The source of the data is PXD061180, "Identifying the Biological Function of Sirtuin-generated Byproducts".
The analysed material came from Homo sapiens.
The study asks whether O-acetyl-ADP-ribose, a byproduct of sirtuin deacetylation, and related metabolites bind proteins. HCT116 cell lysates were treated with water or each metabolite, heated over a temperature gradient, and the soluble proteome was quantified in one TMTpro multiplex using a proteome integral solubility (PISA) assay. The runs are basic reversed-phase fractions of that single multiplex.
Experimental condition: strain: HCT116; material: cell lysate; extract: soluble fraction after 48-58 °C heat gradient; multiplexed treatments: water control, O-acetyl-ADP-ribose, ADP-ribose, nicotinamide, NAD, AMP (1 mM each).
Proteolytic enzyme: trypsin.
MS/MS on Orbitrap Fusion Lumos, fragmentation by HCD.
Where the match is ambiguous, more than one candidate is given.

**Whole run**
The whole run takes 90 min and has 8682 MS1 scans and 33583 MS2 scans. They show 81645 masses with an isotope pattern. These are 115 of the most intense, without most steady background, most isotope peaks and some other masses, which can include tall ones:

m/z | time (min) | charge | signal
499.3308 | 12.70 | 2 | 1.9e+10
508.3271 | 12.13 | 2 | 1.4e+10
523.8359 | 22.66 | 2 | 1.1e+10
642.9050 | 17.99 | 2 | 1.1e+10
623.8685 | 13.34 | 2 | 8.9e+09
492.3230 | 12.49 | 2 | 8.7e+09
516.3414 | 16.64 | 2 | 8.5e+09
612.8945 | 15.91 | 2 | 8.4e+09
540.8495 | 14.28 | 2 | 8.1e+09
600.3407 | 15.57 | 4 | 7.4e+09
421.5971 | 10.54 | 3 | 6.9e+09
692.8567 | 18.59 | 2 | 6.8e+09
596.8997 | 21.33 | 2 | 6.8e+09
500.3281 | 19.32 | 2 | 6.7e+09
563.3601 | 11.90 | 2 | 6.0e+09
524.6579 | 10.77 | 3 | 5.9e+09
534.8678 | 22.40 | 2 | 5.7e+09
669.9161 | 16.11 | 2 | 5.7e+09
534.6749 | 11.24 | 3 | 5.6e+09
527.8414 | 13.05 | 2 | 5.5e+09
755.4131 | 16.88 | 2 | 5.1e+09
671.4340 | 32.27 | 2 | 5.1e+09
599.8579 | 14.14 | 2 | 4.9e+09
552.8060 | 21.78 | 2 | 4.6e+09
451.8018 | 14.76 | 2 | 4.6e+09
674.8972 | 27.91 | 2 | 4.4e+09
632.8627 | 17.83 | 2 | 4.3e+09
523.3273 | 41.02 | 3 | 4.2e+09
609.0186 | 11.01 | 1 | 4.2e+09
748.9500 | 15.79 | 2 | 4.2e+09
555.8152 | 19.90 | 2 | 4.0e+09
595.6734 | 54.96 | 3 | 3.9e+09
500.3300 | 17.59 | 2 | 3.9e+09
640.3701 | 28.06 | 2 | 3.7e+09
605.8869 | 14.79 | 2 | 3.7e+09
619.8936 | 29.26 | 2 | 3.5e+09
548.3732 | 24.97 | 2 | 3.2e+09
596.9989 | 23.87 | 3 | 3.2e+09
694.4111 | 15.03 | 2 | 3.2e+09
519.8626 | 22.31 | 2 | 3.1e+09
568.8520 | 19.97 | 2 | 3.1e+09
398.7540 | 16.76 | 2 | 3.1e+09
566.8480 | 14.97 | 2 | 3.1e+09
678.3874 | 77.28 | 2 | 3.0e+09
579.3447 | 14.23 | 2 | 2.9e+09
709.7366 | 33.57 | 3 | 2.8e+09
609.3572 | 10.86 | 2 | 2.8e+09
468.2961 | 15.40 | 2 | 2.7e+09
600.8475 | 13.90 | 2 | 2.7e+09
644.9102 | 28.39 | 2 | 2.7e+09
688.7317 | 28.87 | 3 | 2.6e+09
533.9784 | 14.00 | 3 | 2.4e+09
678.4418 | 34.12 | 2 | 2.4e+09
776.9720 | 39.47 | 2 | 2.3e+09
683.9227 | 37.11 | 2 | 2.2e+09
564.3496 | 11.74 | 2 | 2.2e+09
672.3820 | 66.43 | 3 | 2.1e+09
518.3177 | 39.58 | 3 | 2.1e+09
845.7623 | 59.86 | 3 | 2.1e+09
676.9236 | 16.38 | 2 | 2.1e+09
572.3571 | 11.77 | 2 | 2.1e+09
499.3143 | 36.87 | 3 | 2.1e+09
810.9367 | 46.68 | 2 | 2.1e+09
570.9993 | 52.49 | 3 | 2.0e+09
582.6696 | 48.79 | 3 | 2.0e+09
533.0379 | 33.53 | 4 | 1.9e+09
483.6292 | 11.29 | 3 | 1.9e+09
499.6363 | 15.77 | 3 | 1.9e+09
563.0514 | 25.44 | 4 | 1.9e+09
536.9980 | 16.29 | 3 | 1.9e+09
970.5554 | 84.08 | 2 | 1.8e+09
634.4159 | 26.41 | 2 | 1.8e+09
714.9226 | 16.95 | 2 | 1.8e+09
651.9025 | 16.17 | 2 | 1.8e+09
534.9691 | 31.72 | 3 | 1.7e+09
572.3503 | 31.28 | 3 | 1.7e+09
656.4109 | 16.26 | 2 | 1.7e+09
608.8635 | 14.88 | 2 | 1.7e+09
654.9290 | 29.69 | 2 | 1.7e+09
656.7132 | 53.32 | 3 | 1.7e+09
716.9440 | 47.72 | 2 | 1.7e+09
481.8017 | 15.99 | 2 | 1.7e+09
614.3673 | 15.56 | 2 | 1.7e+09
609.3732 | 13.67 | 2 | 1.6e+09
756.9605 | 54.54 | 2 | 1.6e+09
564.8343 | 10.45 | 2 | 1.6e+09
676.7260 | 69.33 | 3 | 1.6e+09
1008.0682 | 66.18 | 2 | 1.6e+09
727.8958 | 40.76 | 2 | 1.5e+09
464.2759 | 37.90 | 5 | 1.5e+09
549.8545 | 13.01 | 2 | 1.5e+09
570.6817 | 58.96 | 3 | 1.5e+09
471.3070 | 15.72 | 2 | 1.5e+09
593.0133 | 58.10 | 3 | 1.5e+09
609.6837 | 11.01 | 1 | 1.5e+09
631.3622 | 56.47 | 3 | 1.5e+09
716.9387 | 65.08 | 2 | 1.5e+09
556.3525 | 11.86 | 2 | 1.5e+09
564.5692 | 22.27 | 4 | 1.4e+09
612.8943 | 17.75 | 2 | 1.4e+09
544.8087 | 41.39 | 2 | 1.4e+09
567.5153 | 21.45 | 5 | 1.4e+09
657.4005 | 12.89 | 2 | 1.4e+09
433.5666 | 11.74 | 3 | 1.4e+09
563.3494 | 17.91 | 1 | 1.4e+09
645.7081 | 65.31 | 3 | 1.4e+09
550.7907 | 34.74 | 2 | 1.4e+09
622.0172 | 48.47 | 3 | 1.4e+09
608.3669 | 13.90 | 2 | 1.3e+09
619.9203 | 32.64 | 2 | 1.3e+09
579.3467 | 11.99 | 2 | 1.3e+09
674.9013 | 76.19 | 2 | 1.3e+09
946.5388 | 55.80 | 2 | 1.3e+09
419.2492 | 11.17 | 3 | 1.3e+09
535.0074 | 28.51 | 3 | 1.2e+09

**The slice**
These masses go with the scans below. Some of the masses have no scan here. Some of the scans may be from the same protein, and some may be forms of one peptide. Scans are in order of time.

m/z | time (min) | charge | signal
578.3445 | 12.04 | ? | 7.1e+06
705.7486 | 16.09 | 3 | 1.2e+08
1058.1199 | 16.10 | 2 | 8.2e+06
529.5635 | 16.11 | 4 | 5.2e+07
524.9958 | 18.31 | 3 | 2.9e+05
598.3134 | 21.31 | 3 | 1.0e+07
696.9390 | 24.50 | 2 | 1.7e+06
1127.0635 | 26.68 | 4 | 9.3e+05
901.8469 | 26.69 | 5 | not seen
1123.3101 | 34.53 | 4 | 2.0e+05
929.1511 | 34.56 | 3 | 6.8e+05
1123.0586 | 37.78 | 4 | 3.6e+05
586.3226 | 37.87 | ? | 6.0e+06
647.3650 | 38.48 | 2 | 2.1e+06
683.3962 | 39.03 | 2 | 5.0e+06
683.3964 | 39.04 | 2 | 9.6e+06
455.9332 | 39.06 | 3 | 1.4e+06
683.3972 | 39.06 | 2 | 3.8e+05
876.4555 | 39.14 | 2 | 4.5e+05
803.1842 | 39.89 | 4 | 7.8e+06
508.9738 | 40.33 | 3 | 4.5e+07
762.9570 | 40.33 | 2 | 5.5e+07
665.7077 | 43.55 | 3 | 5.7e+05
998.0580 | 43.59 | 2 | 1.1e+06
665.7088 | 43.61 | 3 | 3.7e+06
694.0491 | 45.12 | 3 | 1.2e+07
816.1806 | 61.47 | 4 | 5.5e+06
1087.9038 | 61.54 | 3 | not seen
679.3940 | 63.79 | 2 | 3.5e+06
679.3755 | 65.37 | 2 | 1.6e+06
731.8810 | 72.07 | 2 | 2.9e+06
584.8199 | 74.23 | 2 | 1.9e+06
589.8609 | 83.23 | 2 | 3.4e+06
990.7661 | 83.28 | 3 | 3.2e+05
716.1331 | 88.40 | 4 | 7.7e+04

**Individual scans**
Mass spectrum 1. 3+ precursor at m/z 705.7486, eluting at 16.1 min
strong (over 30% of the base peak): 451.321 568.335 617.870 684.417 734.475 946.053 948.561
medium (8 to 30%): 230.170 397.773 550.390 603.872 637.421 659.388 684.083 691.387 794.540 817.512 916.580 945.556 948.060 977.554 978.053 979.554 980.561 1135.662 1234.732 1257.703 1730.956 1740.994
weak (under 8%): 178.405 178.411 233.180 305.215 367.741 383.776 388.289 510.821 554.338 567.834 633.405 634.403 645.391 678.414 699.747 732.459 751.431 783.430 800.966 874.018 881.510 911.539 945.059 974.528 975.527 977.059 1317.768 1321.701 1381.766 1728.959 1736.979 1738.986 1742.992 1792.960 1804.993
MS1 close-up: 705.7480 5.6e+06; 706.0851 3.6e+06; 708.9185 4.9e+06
Leading candidate: [TMTpro]-GK[TMTpro]PEDVM[Oxidation]PSVK[TMTpro] 0.99
Protein: Ubiquitin domain-containing protein UBFD1 (UBFD1, O14562)
Fragment ions: y1 at 451.321 | y2 at 550.390 | y3 at 637.421 | y4 at 734.475 | y4++ at 367.741 | y5 at 881.510 | y9 at 1321.701 | b2 at 794.540 | b2++ at 397.773 | b4++ at 510.821 | b5 at 1135.662 | b5++ at 568.335 | b6 at 1234.732 | b6++ at 617.870 | b7 at 1381.766 | b7++ at 691.387 | b9++ at 783.430 | y5-CH4SO at 817.512 | y6-CH4SO at 916.580 | y9-CH4SO at 1257.703 | y10-NH3 at 1736.979 | b7-CH4SO at 1317.768 | precursor-CH4SO+++ at 684.417 | precursor-H2O+++ at 699.747 | tag ion at 305.215

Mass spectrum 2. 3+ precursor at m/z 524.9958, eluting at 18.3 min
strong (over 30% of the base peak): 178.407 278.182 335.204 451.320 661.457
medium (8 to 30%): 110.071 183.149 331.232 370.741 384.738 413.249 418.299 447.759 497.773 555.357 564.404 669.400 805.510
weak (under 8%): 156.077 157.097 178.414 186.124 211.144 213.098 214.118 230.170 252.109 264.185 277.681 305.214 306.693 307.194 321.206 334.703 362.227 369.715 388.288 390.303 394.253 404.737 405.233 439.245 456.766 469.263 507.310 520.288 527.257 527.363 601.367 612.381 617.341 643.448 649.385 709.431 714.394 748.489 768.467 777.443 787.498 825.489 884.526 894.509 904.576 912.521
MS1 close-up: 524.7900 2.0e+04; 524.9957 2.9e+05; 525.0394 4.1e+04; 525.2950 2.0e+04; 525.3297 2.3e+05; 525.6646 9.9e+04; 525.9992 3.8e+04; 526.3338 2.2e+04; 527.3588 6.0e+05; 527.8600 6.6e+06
Leading candidate: [TMTpro]-IHNVGSPLK[TMTpro] 0.99
Protein: DNA mismatch repair protein Msh6 (MSH6, P52701)
Fragment ions: y1 at 451.320 | y2 at 564.404 | y3 at 661.457 | y3++ at 331.232 | y4 at 748.489 | y5 at 805.510 | y6 at 904.576 | b1 at 418.299 | b2 at 555.357 | b2++ at 278.182 | b3 at 669.400 | b3++ at 335.204 | b4 at 768.467 | b4++ at 384.738 | b5 at 825.489 | b5++ at 413.249 | b6 at 912.521 | b6++ at 456.766 | y3-H2O at 643.448 | y5-H2O at 787.498 | y5-H2O++ at 394.253 | b5-NH3++ at 404.737 | b6-H2O at 894.509 | b6-H2O++ at 447.759 | a1 at 390.303 | a2 at 527.363 | a6 at 884.526 | int VG at 157.097 | int PL-CO at 183.149 | int NV-CO at 186.124 | int PL at 211.144 | int NV at 214.118 | int HN at 252.109 | imm. H at 110.071 | tag ion at 305.214

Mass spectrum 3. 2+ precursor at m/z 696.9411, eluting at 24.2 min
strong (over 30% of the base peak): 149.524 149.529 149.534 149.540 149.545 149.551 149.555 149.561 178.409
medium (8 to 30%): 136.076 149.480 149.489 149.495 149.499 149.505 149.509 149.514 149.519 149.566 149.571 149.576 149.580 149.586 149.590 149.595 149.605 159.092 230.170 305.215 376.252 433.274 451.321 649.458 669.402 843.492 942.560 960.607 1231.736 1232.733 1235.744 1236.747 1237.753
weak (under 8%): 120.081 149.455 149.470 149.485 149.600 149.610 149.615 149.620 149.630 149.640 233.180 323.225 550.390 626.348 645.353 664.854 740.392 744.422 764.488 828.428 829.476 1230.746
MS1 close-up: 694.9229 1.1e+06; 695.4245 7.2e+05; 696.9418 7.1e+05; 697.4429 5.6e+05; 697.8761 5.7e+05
Leading candidate: unidentified

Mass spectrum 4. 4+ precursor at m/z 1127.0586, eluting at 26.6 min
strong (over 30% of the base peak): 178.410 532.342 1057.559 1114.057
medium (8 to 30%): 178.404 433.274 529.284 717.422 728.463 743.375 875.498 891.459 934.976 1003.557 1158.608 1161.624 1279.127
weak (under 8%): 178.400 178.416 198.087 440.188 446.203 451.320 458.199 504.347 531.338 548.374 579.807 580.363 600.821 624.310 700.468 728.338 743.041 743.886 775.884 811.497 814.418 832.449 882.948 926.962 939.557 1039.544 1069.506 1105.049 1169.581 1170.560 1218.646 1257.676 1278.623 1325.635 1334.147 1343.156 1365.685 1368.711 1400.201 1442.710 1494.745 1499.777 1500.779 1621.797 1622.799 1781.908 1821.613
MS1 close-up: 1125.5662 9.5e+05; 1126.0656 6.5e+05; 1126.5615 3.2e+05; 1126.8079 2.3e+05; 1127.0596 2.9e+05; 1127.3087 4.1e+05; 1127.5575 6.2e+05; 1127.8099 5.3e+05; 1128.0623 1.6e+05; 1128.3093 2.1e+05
Leading candidate: [TMTpro]-QVPVM[Oxidation]QGTGM[Oxidation]QGASIQGGSQPGGFSPGQNQVTPQDHEK[TMTpro] 0.99
Protein: Cleavage stimulation factor subunit 2 (CSTF2, P33240)
Fragment ions: y1 at 451.320 | y2 at 580.363 | y3 at 717.422 | y4 at 832.449 | y6 at 1057.559 | y6++ at 529.284 | y7 at 1158.608 | y7++ at 579.807 | y8 at 1257.676 | y10 at 1499.777 | y11++ at 814.418 | y13 at 1781.908 | y13++ at 891.459 | y14++ at 934.976 | y18++ at 1114.057 | y18+++ at 743.041 | y22++ at 1278.623 | y25++ at 1442.710 | b1 at 433.274 | b2 at 532.342 | b4 at 728.463 | b5 at 875.498 | b6 at 1003.557 | b8 at 1161.624 | b9 at 1218.646 | b10 at 1365.685 | b13 at 1621.797 | y6-H2O at 1039.544 | y9-NH3 at 1368.711 | y13-NH3++ at 882.948 | y18-H2O++ at 1105.049 | y19-NH3++ at 1169.581 | y23-NH3++ at 1334.147 | b5-CH4SO at 811.497 | b6-CH4SO at 939.557 | a2 at 504.347 | a4 at 700.468 | int PGGFS at 446.203 | int PGQNQV at 624.310 | y18+++ 13C at 743.375 | y10 13C at 1500.779 | b13 13C at 1622.799

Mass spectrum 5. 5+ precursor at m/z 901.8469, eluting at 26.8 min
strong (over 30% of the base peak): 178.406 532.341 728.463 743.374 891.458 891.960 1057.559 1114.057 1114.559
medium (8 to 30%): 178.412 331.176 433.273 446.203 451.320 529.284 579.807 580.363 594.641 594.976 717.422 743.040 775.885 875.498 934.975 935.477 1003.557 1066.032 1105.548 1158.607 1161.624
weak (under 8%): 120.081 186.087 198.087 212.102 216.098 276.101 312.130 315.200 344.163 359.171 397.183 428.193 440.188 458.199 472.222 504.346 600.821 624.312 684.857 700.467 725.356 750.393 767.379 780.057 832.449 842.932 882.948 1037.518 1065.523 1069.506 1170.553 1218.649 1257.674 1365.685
The same neutral mass as scan 4, at another charge and at about the same time. Shared peaks include that scan's y6++, y7, y7++, y8, y13++, y14++, y18++ and y18+++.
Leading candidate: [TMTpro]-QVPVM[Oxidation]QGTGM[Oxidation]QGASIQGGSQPGGFSPGQNQVTPQDHEK[TMTpro] 0.99
Protein: Cleavage stimulation factor subunit 2 (CSTF2, P33240)
Fragment ions: y1 at 451.320 | y2 at 580.363 | y3 at 717.422 | y4 at 832.449 | y6 at 1057.559 | y6++ at 529.284 | y7 at 1158.607 | y7++ at 579.807 | y8 at 1257.674 | y10++ at 750.393 | y12++ at 842.932 | y13++ at 891.458 | y13+++ at 594.641 | y14++ at 934.975 | y17++ at 1065.523 | y18++ at 1114.057 | y18+++ at 743.040 | b1 at 433.273 | b2 at 532.341 | b4 at 728.463 | b5 at 875.498 | b6 at 1003.557 | b8 at 1161.624 | b9 at 1218.649 | b10 at 1365.685 | y9-NH3++ at 684.857 | y13-NH3++ at 882.948 | y18-NH3++ at 1105.548 | a2 at 504.346 | a4 at 700.467 | int QG at 186.087 | int SQ-H2O at 198.087 | int PGG at 212.102 | int SQ at 216.098 | int M[Oxidation]Q at 276.101 | int PVM[Oxidation] at 344.163 | int PGGF at 359.171 | int PGQN at 397.183 | int PGGFS at 446.203 | int PVM[Oxidation]Q at 472.222 | int PGQNQV at 624.312 | imm. F at 120.081 | y13+++ 13C at 594.976 | y18+++ 13C at 743.374 | y13++ 13C at 891.960 | y14++ 13C at 935.477 | y17++ 13C at 1066.032 | y18++ 13C at 1114.559

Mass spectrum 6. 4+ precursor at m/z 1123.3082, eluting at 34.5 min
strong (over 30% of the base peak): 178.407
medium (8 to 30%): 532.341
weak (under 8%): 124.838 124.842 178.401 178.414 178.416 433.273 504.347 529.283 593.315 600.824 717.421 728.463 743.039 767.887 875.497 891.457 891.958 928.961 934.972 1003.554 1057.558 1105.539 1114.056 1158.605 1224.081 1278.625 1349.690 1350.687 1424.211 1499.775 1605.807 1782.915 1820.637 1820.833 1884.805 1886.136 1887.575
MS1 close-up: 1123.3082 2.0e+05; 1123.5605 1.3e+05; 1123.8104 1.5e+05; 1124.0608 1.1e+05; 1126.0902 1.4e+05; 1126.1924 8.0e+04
Leading candidate: [TMTpro]-QVPVM[Oxidation]QGTGMQGASIQGGSQPGGFSPGQNQVTPQDHEK[TMTpro] via the M+1 peak 0.85
Protein: Cleavage stimulation factor subunit 2 (CSTF2, P33240)
Fragment ions: y3 at 717.421 | y6 at 1057.558 | y6++ at 529.283 | y7 at 1158.605 | y10 at 1499.775 | y13++ at 891.457 | y14++ at 934.972 | y18++ at 1114.056 | y18+++ at 743.039 | y22++ at 1278.625 | b1 at 433.273 | b2 at 532.341 | b4 at 728.463 | b5 at 875.497 | b6 at 1003.554 | b10 at 1349.690 | b13 at 1605.807 | y18-NH3++ at 1105.539 | a2 at 504.347 | y13++ 13C at 891.958 | b10 13C at 1350.687

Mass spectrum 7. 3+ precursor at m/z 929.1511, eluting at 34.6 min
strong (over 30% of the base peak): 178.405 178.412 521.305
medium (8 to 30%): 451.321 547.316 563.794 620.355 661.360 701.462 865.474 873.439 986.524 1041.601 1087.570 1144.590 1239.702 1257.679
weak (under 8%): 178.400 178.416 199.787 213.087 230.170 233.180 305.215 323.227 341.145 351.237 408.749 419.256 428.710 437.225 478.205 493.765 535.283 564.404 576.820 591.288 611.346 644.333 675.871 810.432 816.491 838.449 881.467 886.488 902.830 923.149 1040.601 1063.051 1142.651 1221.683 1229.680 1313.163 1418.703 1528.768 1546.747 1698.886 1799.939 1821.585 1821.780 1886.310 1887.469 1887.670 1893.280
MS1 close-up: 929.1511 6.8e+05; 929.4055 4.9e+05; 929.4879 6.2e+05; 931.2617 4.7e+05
Leading candidate: [TMTpro]-NQNPDLTGLC[Carbamidomethyl]EPTPQDHIK[TMTpro] 0.99
Protein: E3 ubiquitin-protein ligase CBL (CBL, P22681)
Fragment ions: y1 at 451.321 | y2 at 564.404 | y3 at 701.462 | y3++ at 351.237 | y4 at 816.491 | y4++ at 408.749 | y6 at 1041.601 | y6++ at 521.305 | y7 at 1142.651 | y8 at 1239.702 | y8++ at 620.355 | y10 at 1528.768 | y12 at 1698.886 | y13 at 1799.939 | y16++ at 1063.051 | b1 at 419.256 | b2 at 547.316 | b3 at 661.360 | b5 at 873.439 | b6 at 986.524 | b7 at 1087.570 | b8 at 1144.590 | b9 at 1257.679 | b11 at 1546.747 | y8-H2O at 1221.683 | y8-H2O++ at 611.346 | y9-H2O++ at 675.871 | b3-NH3 at 644.333 | a9 at 1229.680 | precursor-H2O+++ at 923.149 | int PD at 213.087 | int PQD at 341.145 | int PQDH at 478.205 | int PQDHI at 591.288 | tag ion at 305.215

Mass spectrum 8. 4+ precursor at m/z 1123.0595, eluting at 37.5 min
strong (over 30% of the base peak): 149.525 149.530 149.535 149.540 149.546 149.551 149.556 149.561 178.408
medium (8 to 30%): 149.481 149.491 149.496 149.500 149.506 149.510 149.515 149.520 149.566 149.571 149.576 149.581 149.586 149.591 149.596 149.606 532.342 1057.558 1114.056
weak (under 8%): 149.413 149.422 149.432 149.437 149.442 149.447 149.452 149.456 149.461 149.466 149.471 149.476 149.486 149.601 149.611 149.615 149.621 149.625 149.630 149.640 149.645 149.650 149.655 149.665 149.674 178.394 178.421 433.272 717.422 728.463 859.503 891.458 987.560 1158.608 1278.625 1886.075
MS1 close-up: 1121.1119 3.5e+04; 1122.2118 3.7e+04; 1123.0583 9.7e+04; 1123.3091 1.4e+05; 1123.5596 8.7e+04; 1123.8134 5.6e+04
Relative to scan 5, the neutral mass is about 15.99 Da lighter. Recurring here: that scan's b1, b2, b4, y3, y6, y7, y13++ and y18++. Shifted by that mass: scan 5's b5 to 859.503, b6 to 987.560.
Leading candidate: [TMTpro]-QVPVMQGTGM[Oxidation]QGASIQGGSQPGGFSPGQNQVTPQDHEK[TMTpro] 0.90
Protein: Cleavage stimulation factor subunit 2 (CSTF2, P33240)
Fragment ions: y3 at 717.422 | y6 at 1057.558 | y7 at 1158.608 | y13++ at 891.458 | y18++ at 1114.056 | y22++ at 1278.625 | b1 at 433.272 | b2 at 532.342 | b4 at 728.463 | b5 at 859.503 | b6 at 987.560

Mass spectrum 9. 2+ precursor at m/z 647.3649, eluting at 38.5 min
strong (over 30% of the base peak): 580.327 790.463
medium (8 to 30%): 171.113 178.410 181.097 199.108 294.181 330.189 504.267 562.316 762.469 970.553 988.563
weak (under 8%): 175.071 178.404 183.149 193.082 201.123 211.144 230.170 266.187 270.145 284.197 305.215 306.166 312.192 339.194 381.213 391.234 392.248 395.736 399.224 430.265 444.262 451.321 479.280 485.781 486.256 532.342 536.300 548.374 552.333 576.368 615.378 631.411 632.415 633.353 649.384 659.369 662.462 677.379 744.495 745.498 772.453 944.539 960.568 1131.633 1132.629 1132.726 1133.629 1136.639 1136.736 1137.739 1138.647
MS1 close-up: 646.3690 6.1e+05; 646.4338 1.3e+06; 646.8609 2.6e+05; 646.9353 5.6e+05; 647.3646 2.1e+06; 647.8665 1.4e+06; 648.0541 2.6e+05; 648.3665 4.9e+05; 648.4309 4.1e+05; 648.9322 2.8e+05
Leading candidate: [TMTpro]-SSTPLPTISS 0.99
Protein: Lamina-associated polypeptide 2, isoform alpha (TMPO, P42166)
Fragment ions: y2 at 193.082 | y3 at 306.166 | y5 at 504.267 | b1 at 392.248 | b2 at 479.280 | b3 at 580.327 | b4 at 677.379 | b5 at 790.463 | b7 at 988.563 | y2-H2O at 175.071 | y5-H2O at 486.256 | b3-H2O at 562.316 | b4-H2O at 659.369 | b5-H2O at 772.453 | b7-H2O at 970.553 | a3 at 552.333 | a4 at 649.384 | a5 at 762.469 | a7 at 960.568 | int TP-CO at 171.113 | int TP-H2O at 181.097 | int PL-CO at 183.149 | int TP at 199.108 | int IS at 201.123 | int PL at 211.144 | int TPL-H2O at 294.181 | int TPL at 312.192 | int STPL at 399.224 | tag ion at 305.215

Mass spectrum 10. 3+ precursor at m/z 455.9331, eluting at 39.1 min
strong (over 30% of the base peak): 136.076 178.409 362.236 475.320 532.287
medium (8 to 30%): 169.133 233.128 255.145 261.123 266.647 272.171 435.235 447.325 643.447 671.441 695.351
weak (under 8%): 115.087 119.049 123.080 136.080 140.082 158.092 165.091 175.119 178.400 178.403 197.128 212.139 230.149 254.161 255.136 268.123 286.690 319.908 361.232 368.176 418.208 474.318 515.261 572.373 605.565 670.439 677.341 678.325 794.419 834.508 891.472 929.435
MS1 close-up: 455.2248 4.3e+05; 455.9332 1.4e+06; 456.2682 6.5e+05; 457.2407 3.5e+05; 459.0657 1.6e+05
Leading candidate: [TMTpro]-GIPVYPYPR 0.99
Protein: Keratinocyte differentiation factor 1 (KDF1, Q8NAX2) (or a close relative)
Fragment ions: y1 at 175.119 | y2 at 272.171 | y3 at 435.235 | y4 at 532.287 | y4++ at 266.647 | y5 at 695.351 | y6 at 794.419 | y7 at 891.472 | b1 at 362.236 | b2 at 475.320 | b3 at 572.373 | b4 at 671.441 | b5 at 834.508 | y1-NH3 at 158.092 | y2-H2O at 254.161 | y2-NH3 at 255.145 | y3-NH3 at 418.208 | y4-NH3 at 515.261 | y5-NH3 at 678.325 | a2 at 447.325 | a4 at 643.447 | int PV-CO at 169.133 | int PV at 197.128 | int YP-CO at 233.128 | int YP at 261.123 | imm. Y at 136.076

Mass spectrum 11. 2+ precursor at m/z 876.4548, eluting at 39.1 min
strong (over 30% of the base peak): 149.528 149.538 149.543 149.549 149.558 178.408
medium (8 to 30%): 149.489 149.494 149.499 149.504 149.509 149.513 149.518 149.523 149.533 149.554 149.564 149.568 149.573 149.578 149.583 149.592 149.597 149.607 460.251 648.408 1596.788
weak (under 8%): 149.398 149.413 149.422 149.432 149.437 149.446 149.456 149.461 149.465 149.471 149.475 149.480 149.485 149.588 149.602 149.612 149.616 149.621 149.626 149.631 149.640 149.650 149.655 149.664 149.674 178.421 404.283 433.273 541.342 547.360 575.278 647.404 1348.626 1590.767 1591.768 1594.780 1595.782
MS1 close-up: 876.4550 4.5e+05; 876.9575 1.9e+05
Leading candidate: [TMTpro]-VHVQFFDDSPTR 0.90
Protein: DNA mismatch repair protein Msh6 (MSH6, P52701)
Fragment ions: y4 at 460.251 | y5 at 575.278 | y11 at 1348.626 | b1 at 404.283 | b2 at 541.342

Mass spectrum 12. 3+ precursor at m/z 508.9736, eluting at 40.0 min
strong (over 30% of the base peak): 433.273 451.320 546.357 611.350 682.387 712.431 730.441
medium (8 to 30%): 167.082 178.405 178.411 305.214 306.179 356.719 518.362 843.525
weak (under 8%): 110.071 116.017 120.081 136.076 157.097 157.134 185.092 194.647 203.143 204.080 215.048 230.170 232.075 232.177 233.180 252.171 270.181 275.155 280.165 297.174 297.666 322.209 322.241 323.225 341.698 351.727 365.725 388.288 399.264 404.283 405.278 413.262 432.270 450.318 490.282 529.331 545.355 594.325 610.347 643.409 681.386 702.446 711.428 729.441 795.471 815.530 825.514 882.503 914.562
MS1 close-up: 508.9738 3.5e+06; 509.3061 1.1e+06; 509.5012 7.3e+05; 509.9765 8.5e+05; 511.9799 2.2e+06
Leading candidate: [TMTpro]-QLPSLAC[Carbamidomethyl]K[TMTpro] 0.99
Protein: Lamina-associated polypeptide 2, isoform alpha (TMPO, P42166)
Fragment ions: y1 at 451.320 | y2 at 611.350 | y2++ at 306.179 | y3 at 682.387 | y3++ at 341.698 | y4 at 795.471 | y5 at 882.503 | y6++ at 490.282 | b1 at 433.273 | b2 at 546.357 | b3 at 643.409 | b4 at 730.441 | b5 at 843.525 | b6 at 914.562 | y2-NH3 at 594.325 | y2-NH3++ at 297.666 | b2-NH3 at 529.331 | b4-H2O at 712.431 | b5-H2O at 825.514 | a1 at 405.278 | a2 at 518.362 | a4 at 702.446 | a5 at 815.530 | int PS-CO at 157.097 | int PS-H2O at 167.082 | int PS at 185.092 | int AC[Carbamidomethyl]-CO at 204.080 | int AC[Carbamidomethyl] at 232.075 | tag ion at 305.214

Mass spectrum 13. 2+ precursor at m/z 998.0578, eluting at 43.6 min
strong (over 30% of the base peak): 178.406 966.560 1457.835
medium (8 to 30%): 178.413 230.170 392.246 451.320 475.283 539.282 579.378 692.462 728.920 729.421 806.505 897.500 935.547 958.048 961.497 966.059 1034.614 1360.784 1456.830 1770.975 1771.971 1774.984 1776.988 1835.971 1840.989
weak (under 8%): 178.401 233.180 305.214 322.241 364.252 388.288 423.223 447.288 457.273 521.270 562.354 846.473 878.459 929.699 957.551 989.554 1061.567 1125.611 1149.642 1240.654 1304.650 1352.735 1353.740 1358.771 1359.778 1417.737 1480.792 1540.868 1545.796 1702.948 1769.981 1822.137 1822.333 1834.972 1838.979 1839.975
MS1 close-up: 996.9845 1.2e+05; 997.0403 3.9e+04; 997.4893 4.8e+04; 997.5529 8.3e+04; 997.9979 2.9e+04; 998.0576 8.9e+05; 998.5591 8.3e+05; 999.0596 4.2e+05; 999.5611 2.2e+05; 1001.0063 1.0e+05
Leading candidate: [TMTpro]-SM[Oxidation]PPLDVENIQK[TMTpro] 0.99
Protein: Lamina-associated polypeptide 2, isoform alpha (TMPO, P42166)
Fragment ions: y1 at 451.320 | y2 at 579.378 | y3 at 692.462 | y4 at 806.505 | y5 at 935.547 | y6 at 1034.614 | y7 at 1149.642 | y9 at 1359.778 | y10 at 1456.830 | y10++ at 728.920 | b1 at 392.246 | b2 at 539.282 | b5 at 846.473 | b6 at 961.497 | y2-NH3 at 562.354 | b2-CH4SO at 475.283 | b2-H2O at 521.270 | b6-CH4SO at 897.500 | b8-CH4SO at 1125.611 | b10-CH4SO at 1352.735 | b11-CH4SO at 1480.792 | a1 at 364.252 | precursor-CH4SO++ at 966.059 | int PPLD at 423.223 | tag ion at 305.214 | b10-CH4SO 13C at 1353.740 | y9 13C at 1360.784

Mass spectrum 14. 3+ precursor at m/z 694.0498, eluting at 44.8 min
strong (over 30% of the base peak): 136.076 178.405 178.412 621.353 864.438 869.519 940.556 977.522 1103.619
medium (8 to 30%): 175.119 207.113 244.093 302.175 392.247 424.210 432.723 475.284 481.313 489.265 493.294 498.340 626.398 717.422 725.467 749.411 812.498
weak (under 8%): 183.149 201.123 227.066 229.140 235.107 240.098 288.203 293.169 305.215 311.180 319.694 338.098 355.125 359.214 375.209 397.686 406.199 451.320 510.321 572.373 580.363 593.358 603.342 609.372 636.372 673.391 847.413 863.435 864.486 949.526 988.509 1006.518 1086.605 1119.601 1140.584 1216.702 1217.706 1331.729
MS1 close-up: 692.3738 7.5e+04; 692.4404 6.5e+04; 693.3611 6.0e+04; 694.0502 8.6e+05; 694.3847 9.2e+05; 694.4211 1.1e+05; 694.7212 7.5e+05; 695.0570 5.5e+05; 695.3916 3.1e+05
Leading candidate: [TMTpro]-STQQDIYAGSVQPILR 0.99
Protein: Kinesin-like protein KIF22 (KIF22, Q14807)
Fragment ions: y1 at 175.119 | y2 at 288.203 | y4 at 498.340 | y5 at 626.398 | y6 at 725.467 | y7 at 812.498 | y8 at 869.519 | y9 at 940.556 | y10 at 1103.619 | y11 at 1216.702 | y12 at 1331.729 | b1 at 392.247 | b2 at 493.294 | b3 at 621.353 | b4 at 749.411 | b5 at 864.438 | b6 at 977.522 | b7 at 1140.584 | y4-NH3 at 481.313 | y5-NH3 at 609.372 | b2-H2O at 475.284 | b3-H2O at 603.342 | b5-NH3 at 847.413 | a3 at 593.358 | a6 at 949.526 | int YA-CO at 207.113 | int YA at 235.107 | int QD at 244.093 | imm. Y at 136.076 | tag ion at 305.215 | y11 13C at 1217.706
Likely interfering peptide: [TMTpro]-M[Oxidation]IAPEGSLVFHEK[TMTpro] [z=3] - y1 at 451.320 | y2 at 580.363 | b3 at 636.372 | y3 at 717.422 | y4 at 864.486 | b7 at 1006.518 | b8 at 1119.601

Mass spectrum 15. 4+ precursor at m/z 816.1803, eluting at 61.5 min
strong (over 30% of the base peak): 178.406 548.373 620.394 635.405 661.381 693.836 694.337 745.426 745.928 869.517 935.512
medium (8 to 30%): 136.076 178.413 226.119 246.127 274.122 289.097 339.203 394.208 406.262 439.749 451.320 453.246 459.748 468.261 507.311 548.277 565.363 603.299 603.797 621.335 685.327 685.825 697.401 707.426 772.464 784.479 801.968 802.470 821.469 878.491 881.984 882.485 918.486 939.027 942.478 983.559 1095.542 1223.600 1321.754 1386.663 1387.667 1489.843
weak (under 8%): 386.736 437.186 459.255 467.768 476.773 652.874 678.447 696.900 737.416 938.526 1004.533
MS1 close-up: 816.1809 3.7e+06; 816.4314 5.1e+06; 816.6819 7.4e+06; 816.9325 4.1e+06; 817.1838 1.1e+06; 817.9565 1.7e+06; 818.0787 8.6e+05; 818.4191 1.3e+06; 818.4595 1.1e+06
Leading candidate: [TMTpro]-TTLSNGGC[Carbamidomethyl]QYLC[Carbamidomethyl]LPAPQINPHSPK[TMTpro] 0.99
Protein: Low-density lipoprotein receptor (LDLR, P01130)
Fragment ions: y1 at 451.320 | y2 at 548.373 | y3 at 635.405 | y4 at 772.464 | y4++ at 386.736 | y5 at 869.517 | y6 at 983.559 | y9 at 1321.754 | y9++ at 661.381 | y10++ at 696.900 | y11 at 1489.843 | y11++ at 745.426 | y12++ at 801.968 | y13++ at 881.984 | y14++ at 938.526 | b1 at 406.262 | b2 at 507.311 | b3 at 620.394 | b4 at 707.426 | b5 at 821.469 | b6 at 878.491 | b7 at 935.512 | b8 at 1095.542 | b9 at 1223.600 | b10 at 1386.663 | y9-NH3++ at 652.874 | b7-NH3 at 918.486 | int PQ at 226.119 | int LC[Carbamidomethyl]-CO at 246.127 | int LC[Carbamidomethyl] at 274.122 | int C[Carbamidomethyl]Q at 289.097 | int PQI at 339.203 | int PAPQ at 394.208 | int YLC[Carbamidomethyl] at 437.186 | int PQIN at 453.246 | int PAPQIN at 621.335 | imm. Y at 136.076 | y10++ 13C at 697.401 | y11++ 13C at 745.928 | y12++ 13C at 802.470 | y13++ 13C at 882.485 | y14++ 13C at 939.027 | b10 13C at 1387.667

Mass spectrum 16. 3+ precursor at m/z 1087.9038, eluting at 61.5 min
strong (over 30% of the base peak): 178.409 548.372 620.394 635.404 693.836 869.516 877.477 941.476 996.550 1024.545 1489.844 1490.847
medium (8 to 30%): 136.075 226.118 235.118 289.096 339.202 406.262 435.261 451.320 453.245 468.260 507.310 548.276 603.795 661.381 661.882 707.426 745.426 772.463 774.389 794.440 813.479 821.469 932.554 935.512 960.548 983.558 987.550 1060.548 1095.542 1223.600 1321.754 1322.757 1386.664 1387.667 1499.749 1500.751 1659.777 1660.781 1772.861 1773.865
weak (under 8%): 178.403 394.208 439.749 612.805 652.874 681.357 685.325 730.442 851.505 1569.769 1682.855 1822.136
The same neutral mass as scan 15, at another charge and at about the same time. Shared peaks include that scan's y3, y4, y5, y6, y9, y9++, y11 and y11++.
Leading candidate: [TMTpro]-TTLSNGGC[Carbamidomethyl]QYLC[Carbamidomethyl]LPAPQINPHSPK[TMTpro] 0.99
Protein: Low-density lipoprotein receptor (LDLR, P01130)
Fragment ions: y1 at 451.320 | y2 at 548.372 | y3 at 635.404 | y4 at 772.463 | y5 at 869.516 | y5++ at 435.261 | y6 at 983.558 | y9 at 1321.754 | y9++ at 661.381 | y11 at 1489.844 | y11++ at 745.426 | b1 at 406.262 | b2 at 507.310 | b3 at 620.394 | b4 at 707.426 | b5 at 821.469 | b7 at 935.512 | b8 at 1095.542 | b9 at 1223.600 | b10 at 1386.664 | b11 at 1499.749 | b12 at 1659.777 | b13 at 1772.861 | y5-H2O at 851.505 | int PQ at 226.118 | int PH at 235.118 | int C[Carbamidomethyl]Q at 289.096 | int PQI at 339.202 | int PAPQ at 394.208 | int PQIN at 453.245 | imm. Y at 136.075 | y9++ 13C at 661.882 | y9 13C at 1322.757 | b10 13C at 1387.667 | y11 13C at 1490.847 | b11 13C at 1500.751 | b12 13C at 1660.781 | b13 13C at 1773.865

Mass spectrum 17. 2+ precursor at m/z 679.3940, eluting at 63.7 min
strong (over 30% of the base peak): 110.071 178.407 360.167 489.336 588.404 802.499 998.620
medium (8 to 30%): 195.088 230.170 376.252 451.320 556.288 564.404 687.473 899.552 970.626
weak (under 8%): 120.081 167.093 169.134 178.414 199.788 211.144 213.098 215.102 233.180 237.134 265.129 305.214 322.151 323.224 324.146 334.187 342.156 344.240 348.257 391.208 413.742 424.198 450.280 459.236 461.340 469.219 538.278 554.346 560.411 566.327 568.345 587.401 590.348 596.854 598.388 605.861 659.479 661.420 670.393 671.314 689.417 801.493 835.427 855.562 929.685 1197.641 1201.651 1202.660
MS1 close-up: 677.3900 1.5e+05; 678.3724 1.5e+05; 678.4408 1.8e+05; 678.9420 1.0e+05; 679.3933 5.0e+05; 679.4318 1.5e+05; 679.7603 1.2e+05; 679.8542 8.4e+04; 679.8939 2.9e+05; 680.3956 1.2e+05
Leading candidate: [TMTpro]-AIVVDPVHGF 0.99
Protein: Low-density lipoprotein receptor (LDLR, P01130)
Fragment ions: y3 at 360.167 | y4 at 459.236 | y5 at 556.288 | y6 at 671.314 | b1 at 376.252 | b2 at 489.336 | b3 at 588.404 | b4 at 687.473 | b5 at 802.499 | b6 at 899.552 | b7 at 998.620 | b8++ at 568.345 | b9++ at 596.854 | y3-H2O at 342.156 | a1 at 348.257 | a2 at 461.340 | a3 at 560.411 | a4 at 659.479 | a7 at 970.626 | precursor-H2O++ at 670.393 | int HG-CO at 167.093 | int HG at 195.088 | int VD at 215.102 | int VH at 237.134 | int PVH at 334.187 | int PVHG at 391.208 | imm. H at 110.071 | imm. F at 120.081 | tag ion at 305.214

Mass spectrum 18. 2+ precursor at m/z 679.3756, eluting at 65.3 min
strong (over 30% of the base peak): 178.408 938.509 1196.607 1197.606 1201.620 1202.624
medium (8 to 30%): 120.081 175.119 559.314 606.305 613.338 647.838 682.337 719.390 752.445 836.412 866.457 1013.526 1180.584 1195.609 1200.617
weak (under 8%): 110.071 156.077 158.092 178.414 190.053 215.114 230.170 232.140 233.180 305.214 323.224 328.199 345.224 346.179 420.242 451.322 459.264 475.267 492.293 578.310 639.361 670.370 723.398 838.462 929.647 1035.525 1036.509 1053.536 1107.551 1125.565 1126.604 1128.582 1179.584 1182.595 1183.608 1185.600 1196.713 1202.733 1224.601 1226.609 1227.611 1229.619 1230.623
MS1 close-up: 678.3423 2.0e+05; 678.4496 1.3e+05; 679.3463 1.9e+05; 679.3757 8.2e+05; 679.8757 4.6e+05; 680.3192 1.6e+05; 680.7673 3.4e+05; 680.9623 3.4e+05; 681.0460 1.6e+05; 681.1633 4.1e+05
Leading candidate: [TMTpro]-DGEIFFLGR 0.99
Protein: Beta-alanine-activating enzyme (AASDH, Q4L235)
Fragment ions: y1 at 175.119 | y2 at 232.140 | y3 at 345.224 | y4 at 492.293 | y5 at 639.361 | y6 at 752.445 | y8 at 938.509 | b1 at 420.242 | b3 at 606.305 | b4 at 719.390 | b5 at 866.457 | b6 at 1013.526 | b7 at 1126.604 | y1-NH3 at 158.092 | y2-NH3 at 215.114 | y3-NH3 at 328.199 | y4-NH3 at 475.267 | a3 at 578.310 | a5 at 838.462 | precursor-H2O++ at 670.370 | imm. F at 120.081 | tag ion at 305.214

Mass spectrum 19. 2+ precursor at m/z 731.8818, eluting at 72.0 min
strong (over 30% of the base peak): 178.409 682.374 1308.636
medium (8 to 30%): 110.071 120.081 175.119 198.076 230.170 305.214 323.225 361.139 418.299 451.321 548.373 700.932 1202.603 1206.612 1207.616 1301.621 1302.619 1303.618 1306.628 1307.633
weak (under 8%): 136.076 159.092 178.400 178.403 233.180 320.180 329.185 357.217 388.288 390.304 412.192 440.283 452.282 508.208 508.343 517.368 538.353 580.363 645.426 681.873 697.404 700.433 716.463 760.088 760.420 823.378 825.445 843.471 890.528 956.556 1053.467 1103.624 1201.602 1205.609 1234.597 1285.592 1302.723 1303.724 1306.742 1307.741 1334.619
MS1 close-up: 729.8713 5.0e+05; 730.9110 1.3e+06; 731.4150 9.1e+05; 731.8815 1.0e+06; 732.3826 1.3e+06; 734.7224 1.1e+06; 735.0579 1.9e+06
Leading candidate: no reliable match

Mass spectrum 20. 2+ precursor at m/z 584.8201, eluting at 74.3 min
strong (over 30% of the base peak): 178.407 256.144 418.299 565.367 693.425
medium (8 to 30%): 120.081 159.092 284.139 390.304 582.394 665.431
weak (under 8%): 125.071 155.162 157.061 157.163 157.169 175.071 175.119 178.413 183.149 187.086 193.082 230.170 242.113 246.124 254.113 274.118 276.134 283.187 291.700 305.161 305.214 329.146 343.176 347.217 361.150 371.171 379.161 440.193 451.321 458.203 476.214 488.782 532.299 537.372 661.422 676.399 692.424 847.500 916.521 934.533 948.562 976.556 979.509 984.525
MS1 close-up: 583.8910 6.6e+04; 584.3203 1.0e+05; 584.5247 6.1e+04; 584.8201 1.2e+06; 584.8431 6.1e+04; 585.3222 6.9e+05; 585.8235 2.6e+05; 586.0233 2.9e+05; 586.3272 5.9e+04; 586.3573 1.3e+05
Leading candidate: [TMTpro]-LFQPWSS 0.98
Protein: E3 ubiquitin-protein ligase CBL (CBL, P22681)
Fragment ions: y2 at 193.082 | y3 at 379.161 | y4 at 476.214 | b1 at 418.299 | b2 at 565.367 | b3 at 693.425 | b5 at 976.556 | y2-H2O at 175.071 | y3-H2O at 361.150 | y4-H2O at 458.203 | b3-NH3 at 676.399 | a1 at 390.304 | a2 at 537.372 | a3 at 665.431 | a5 at 948.562 | int WS-CO at 246.124 | int PW-CO at 256.144 | int WS at 274.118 | int FQ at 276.134 | int PW at 284.139 | int PWS at 371.171 | imm. F at 120.081 | imm. W at 159.092 | tag ion at 305.214

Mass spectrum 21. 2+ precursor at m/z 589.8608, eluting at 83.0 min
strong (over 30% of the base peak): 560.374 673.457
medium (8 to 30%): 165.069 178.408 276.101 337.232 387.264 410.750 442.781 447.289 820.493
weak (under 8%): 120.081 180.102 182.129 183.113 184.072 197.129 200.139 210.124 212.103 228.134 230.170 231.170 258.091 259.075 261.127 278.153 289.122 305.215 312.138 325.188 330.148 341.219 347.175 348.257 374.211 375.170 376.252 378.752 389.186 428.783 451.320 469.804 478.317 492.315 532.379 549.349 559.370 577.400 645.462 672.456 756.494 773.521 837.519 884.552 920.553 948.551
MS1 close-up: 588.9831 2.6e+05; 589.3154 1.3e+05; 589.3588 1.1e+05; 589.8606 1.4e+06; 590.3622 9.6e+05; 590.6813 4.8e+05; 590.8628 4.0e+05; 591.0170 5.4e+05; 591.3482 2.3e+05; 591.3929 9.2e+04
Leading candidate: [TMTpro]-AALIM[Oxidation]QVL 0.99
Protein: Cleavage stimulation factor subunit 2 (CSTF2, P33240) (or a close relative)
Fragment ions: y2 at 231.170 | b1 at 376.252 | b2 at 447.289 | b3 at 560.374 | b4 at 673.457 | b5 at 820.493 | b6 at 948.551 | y3-H2O at 341.219 | b5-CH4SO at 756.494 | b6-CH4SO at 884.552 | a1 at 348.257 | a3 at 532.379 | a4 at 645.462 | a6 at 920.553 | int QV-CO at 200.139 | int QV at 228.134 | int IM[Oxidation] at 261.127 | int M[Oxidation]Q at 276.101 | int LIM[Oxidation] at 374.211 | int M[Oxidation]QV at 375.170 | int IM[Oxidation]Q at 389.186 | tag ion at 305.215

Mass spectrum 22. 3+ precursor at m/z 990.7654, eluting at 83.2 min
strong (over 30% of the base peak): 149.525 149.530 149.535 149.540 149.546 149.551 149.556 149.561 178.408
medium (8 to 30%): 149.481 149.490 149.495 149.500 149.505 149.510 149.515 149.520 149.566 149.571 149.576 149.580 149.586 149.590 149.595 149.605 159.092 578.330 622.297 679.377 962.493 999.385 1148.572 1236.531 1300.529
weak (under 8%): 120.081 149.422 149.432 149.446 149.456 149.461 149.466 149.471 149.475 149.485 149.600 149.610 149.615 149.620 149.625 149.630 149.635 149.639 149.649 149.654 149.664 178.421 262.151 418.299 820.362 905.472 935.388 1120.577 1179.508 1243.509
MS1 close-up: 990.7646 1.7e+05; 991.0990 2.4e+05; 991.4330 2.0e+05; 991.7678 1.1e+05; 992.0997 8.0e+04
Leading candidate: [TMTpro]-LC[Carbamidomethyl]TPEGWFSC[Carbamidomethyl]QGPFDM[Oxidation]DSC[Carbamidomethyl]LSR 0.90
Protein: DNA fragmentation factor subunit beta (DFFB, O76075)
Fragment ions: y2 at 262.151 | y5 at 622.297 | y8 at 999.385 | y10 at 1243.509 | y11 at 1300.529 | b1 at 418.299 | b2 at 578.330 | b3 at 679.377 | b5 at 905.472 | b6 at 962.493 | b7 at 1148.572 | y7-CH4SO at 820.362 | y8-CH4SO at 935.388 | y10-CH4SO at 1179.508 | y11-CH4SO at 1236.531 | a7 at 1120.577 | imm. F at 120.081 | imm. W at 159.092

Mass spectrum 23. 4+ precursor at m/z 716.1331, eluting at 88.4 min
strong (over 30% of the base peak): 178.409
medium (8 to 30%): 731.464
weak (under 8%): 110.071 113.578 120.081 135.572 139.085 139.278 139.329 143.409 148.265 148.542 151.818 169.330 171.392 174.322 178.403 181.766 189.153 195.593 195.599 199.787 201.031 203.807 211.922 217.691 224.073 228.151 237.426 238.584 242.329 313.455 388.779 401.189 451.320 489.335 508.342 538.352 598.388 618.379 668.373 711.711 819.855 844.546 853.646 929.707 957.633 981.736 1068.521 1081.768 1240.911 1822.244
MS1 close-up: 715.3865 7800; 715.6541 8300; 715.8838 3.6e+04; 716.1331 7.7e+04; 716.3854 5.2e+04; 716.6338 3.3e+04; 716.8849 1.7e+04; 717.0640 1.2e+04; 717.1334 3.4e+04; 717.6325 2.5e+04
Leading candidate: not identified

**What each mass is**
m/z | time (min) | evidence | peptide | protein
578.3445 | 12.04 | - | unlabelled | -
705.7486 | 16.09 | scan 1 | [TMTpro]-GK[TMTpro]PEDVM[Oxidation]PSVK[TMTpro] | UBFD1
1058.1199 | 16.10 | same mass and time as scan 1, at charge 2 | [TMTpro]-GK[TMTpro]PEDVM[Oxidation]PSVK[TMTpro] | UBFD1
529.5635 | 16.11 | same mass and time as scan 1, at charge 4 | [TMTpro]-GK[TMTpro]PEDVM[Oxidation]PSVK[TMTpro] | UBFD1
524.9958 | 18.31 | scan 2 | [TMTpro]-IHNVGSPLK[TMTpro] | MSH6
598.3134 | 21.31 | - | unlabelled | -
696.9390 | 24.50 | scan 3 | unlabelled | -
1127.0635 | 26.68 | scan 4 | [TMTpro]-QVPVM[Oxidation]QGTGM[Oxidation]QGASIQGGSQPGGFSPGQNQVTPQDHEK[TMTpro] | CSTF2
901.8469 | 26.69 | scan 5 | [TMTpro]-QVPVM[Oxidation]QGTGM[Oxidation]QGASIQGGSQPGGFSPGQNQVTPQDHEK[TMTpro] | CSTF2
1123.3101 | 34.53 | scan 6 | [TMTpro]-QVPVM[Oxidation]QGTGMQGASIQGGSQPGGFSPGQNQVTPQDHEK[TMTpro] via the M+1 peak | CSTF2
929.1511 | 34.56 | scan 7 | [TMTpro]-NQNPDLTGLC[Carbamidomethyl]EPTPQDHIK[TMTpro] | CBL
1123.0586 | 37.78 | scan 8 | [TMTpro]-QVPVMQGTGM[Oxidation]QGASIQGGSQPGGFSPGQNQVTPQDHEK[TMTpro] | CSTF2
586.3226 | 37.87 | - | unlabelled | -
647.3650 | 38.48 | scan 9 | [TMTpro]-SSTPLPTISS | TMPO
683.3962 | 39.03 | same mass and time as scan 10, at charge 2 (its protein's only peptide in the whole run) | [TMTpro]-GIPVYPYPR | KDF1 (or a close relative) (rests on one peptide)
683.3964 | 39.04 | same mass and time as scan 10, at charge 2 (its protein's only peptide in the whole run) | [TMTpro]-GIPVYPYPR | KDF1 (or a close relative) (rests on one peptide)
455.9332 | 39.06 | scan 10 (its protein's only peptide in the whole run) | [TMTpro]-GIPVYPYPR | KDF1 (or a close relative) (rests on one peptide)
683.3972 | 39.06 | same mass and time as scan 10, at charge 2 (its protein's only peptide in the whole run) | [TMTpro]-GIPVYPYPR | KDF1 (or a close relative) (rests on one peptide)
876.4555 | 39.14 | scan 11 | [TMTpro]-VHVQFFDDSPTR | MSH6
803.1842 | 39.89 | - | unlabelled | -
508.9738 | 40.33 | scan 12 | [TMTpro]-QLPSLAC[Carbamidomethyl]K[TMTpro] | TMPO
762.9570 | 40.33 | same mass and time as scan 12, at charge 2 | [TMTpro]-QLPSLAC[Carbamidomethyl]K[TMTpro] | TMPO
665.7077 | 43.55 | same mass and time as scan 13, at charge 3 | [TMTpro]-SM[Oxidation]PPLDVENIQK[TMTpro] | TMPO
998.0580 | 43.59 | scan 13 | [TMTpro]-SM[Oxidation]PPLDVENIQK[TMTpro] | TMPO
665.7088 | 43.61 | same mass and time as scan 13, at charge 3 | [TMTpro]-SM[Oxidation]PPLDVENIQK[TMTpro] | TMPO
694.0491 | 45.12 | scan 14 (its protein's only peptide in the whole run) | [TMTpro]-STQQDIYAGSVQPILR | KIF22 (rests on one peptide)
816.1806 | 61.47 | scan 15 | [TMTpro]-TTLSNGGC[Carbamidomethyl]QYLC[Carbamidomethyl]LPAPQINPHSPK[TMTpro] | LDLR
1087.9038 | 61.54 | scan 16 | [TMTpro]-TTLSNGGC[Carbamidomethyl]QYLC[Carbamidomethyl]LPAPQINPHSPK[TMTpro] | LDLR
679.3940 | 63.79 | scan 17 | [TMTpro]-AIVVDPVHGF | LDLR
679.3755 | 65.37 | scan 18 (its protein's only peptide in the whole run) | [TMTpro]-DGEIFFLGR | AASDH (rests on one peptide)
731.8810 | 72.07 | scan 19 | unlabelled | -
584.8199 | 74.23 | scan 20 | [TMTpro]-LFQPWSS | CBL
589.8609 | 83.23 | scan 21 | [TMTpro]-AALIM[Oxidation]QVL | CSTF2 (or a close relative)
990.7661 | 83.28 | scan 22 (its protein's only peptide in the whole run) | [TMTpro]-LC[Carbamidomethyl]TPEGWFSC[Carbamidomethyl]QGPFDM[Oxidation]DSC[Carbamidomethyl]LSR | DFFB (rests on one peptide)
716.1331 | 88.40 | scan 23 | unlabelled | -

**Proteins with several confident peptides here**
- Scans 2 and 11: 2 peptides of DNA mismatch repair protein Msh6 (MSH6, P52701). These scans cover residues 129-140 and 825-833 of its 1360 residues.
- Scans 4, 5, 6, 8 and 21: 2 peptides of Cleavage stimulation factor subunit 2 (CSTF2, P33240). These scans cover residues 500-545 of its 577 residues. 1 of the peptides could also come from a close relative.
- Scans 7 and 20: 2 peptides of E3 ubiquitin-protein ligase CBL (CBL, P22681). These scans cover residues 247-253 and 344-362 of its 906 residues.
- Scans 9, 12 and 13: 3 peptides of Lamina-associated polypeptide 2, isoform alpha (TMPO, P42166). These scans cover residues 158-167, 399-410 and 512-519 of its 694 residues.
- Scans 15, 16 and 17: 2 peptides of Low-density lipoprotein receptor (LDLR, P01130). These scans cover residues 521-530 and 670-693 of its 860 residues.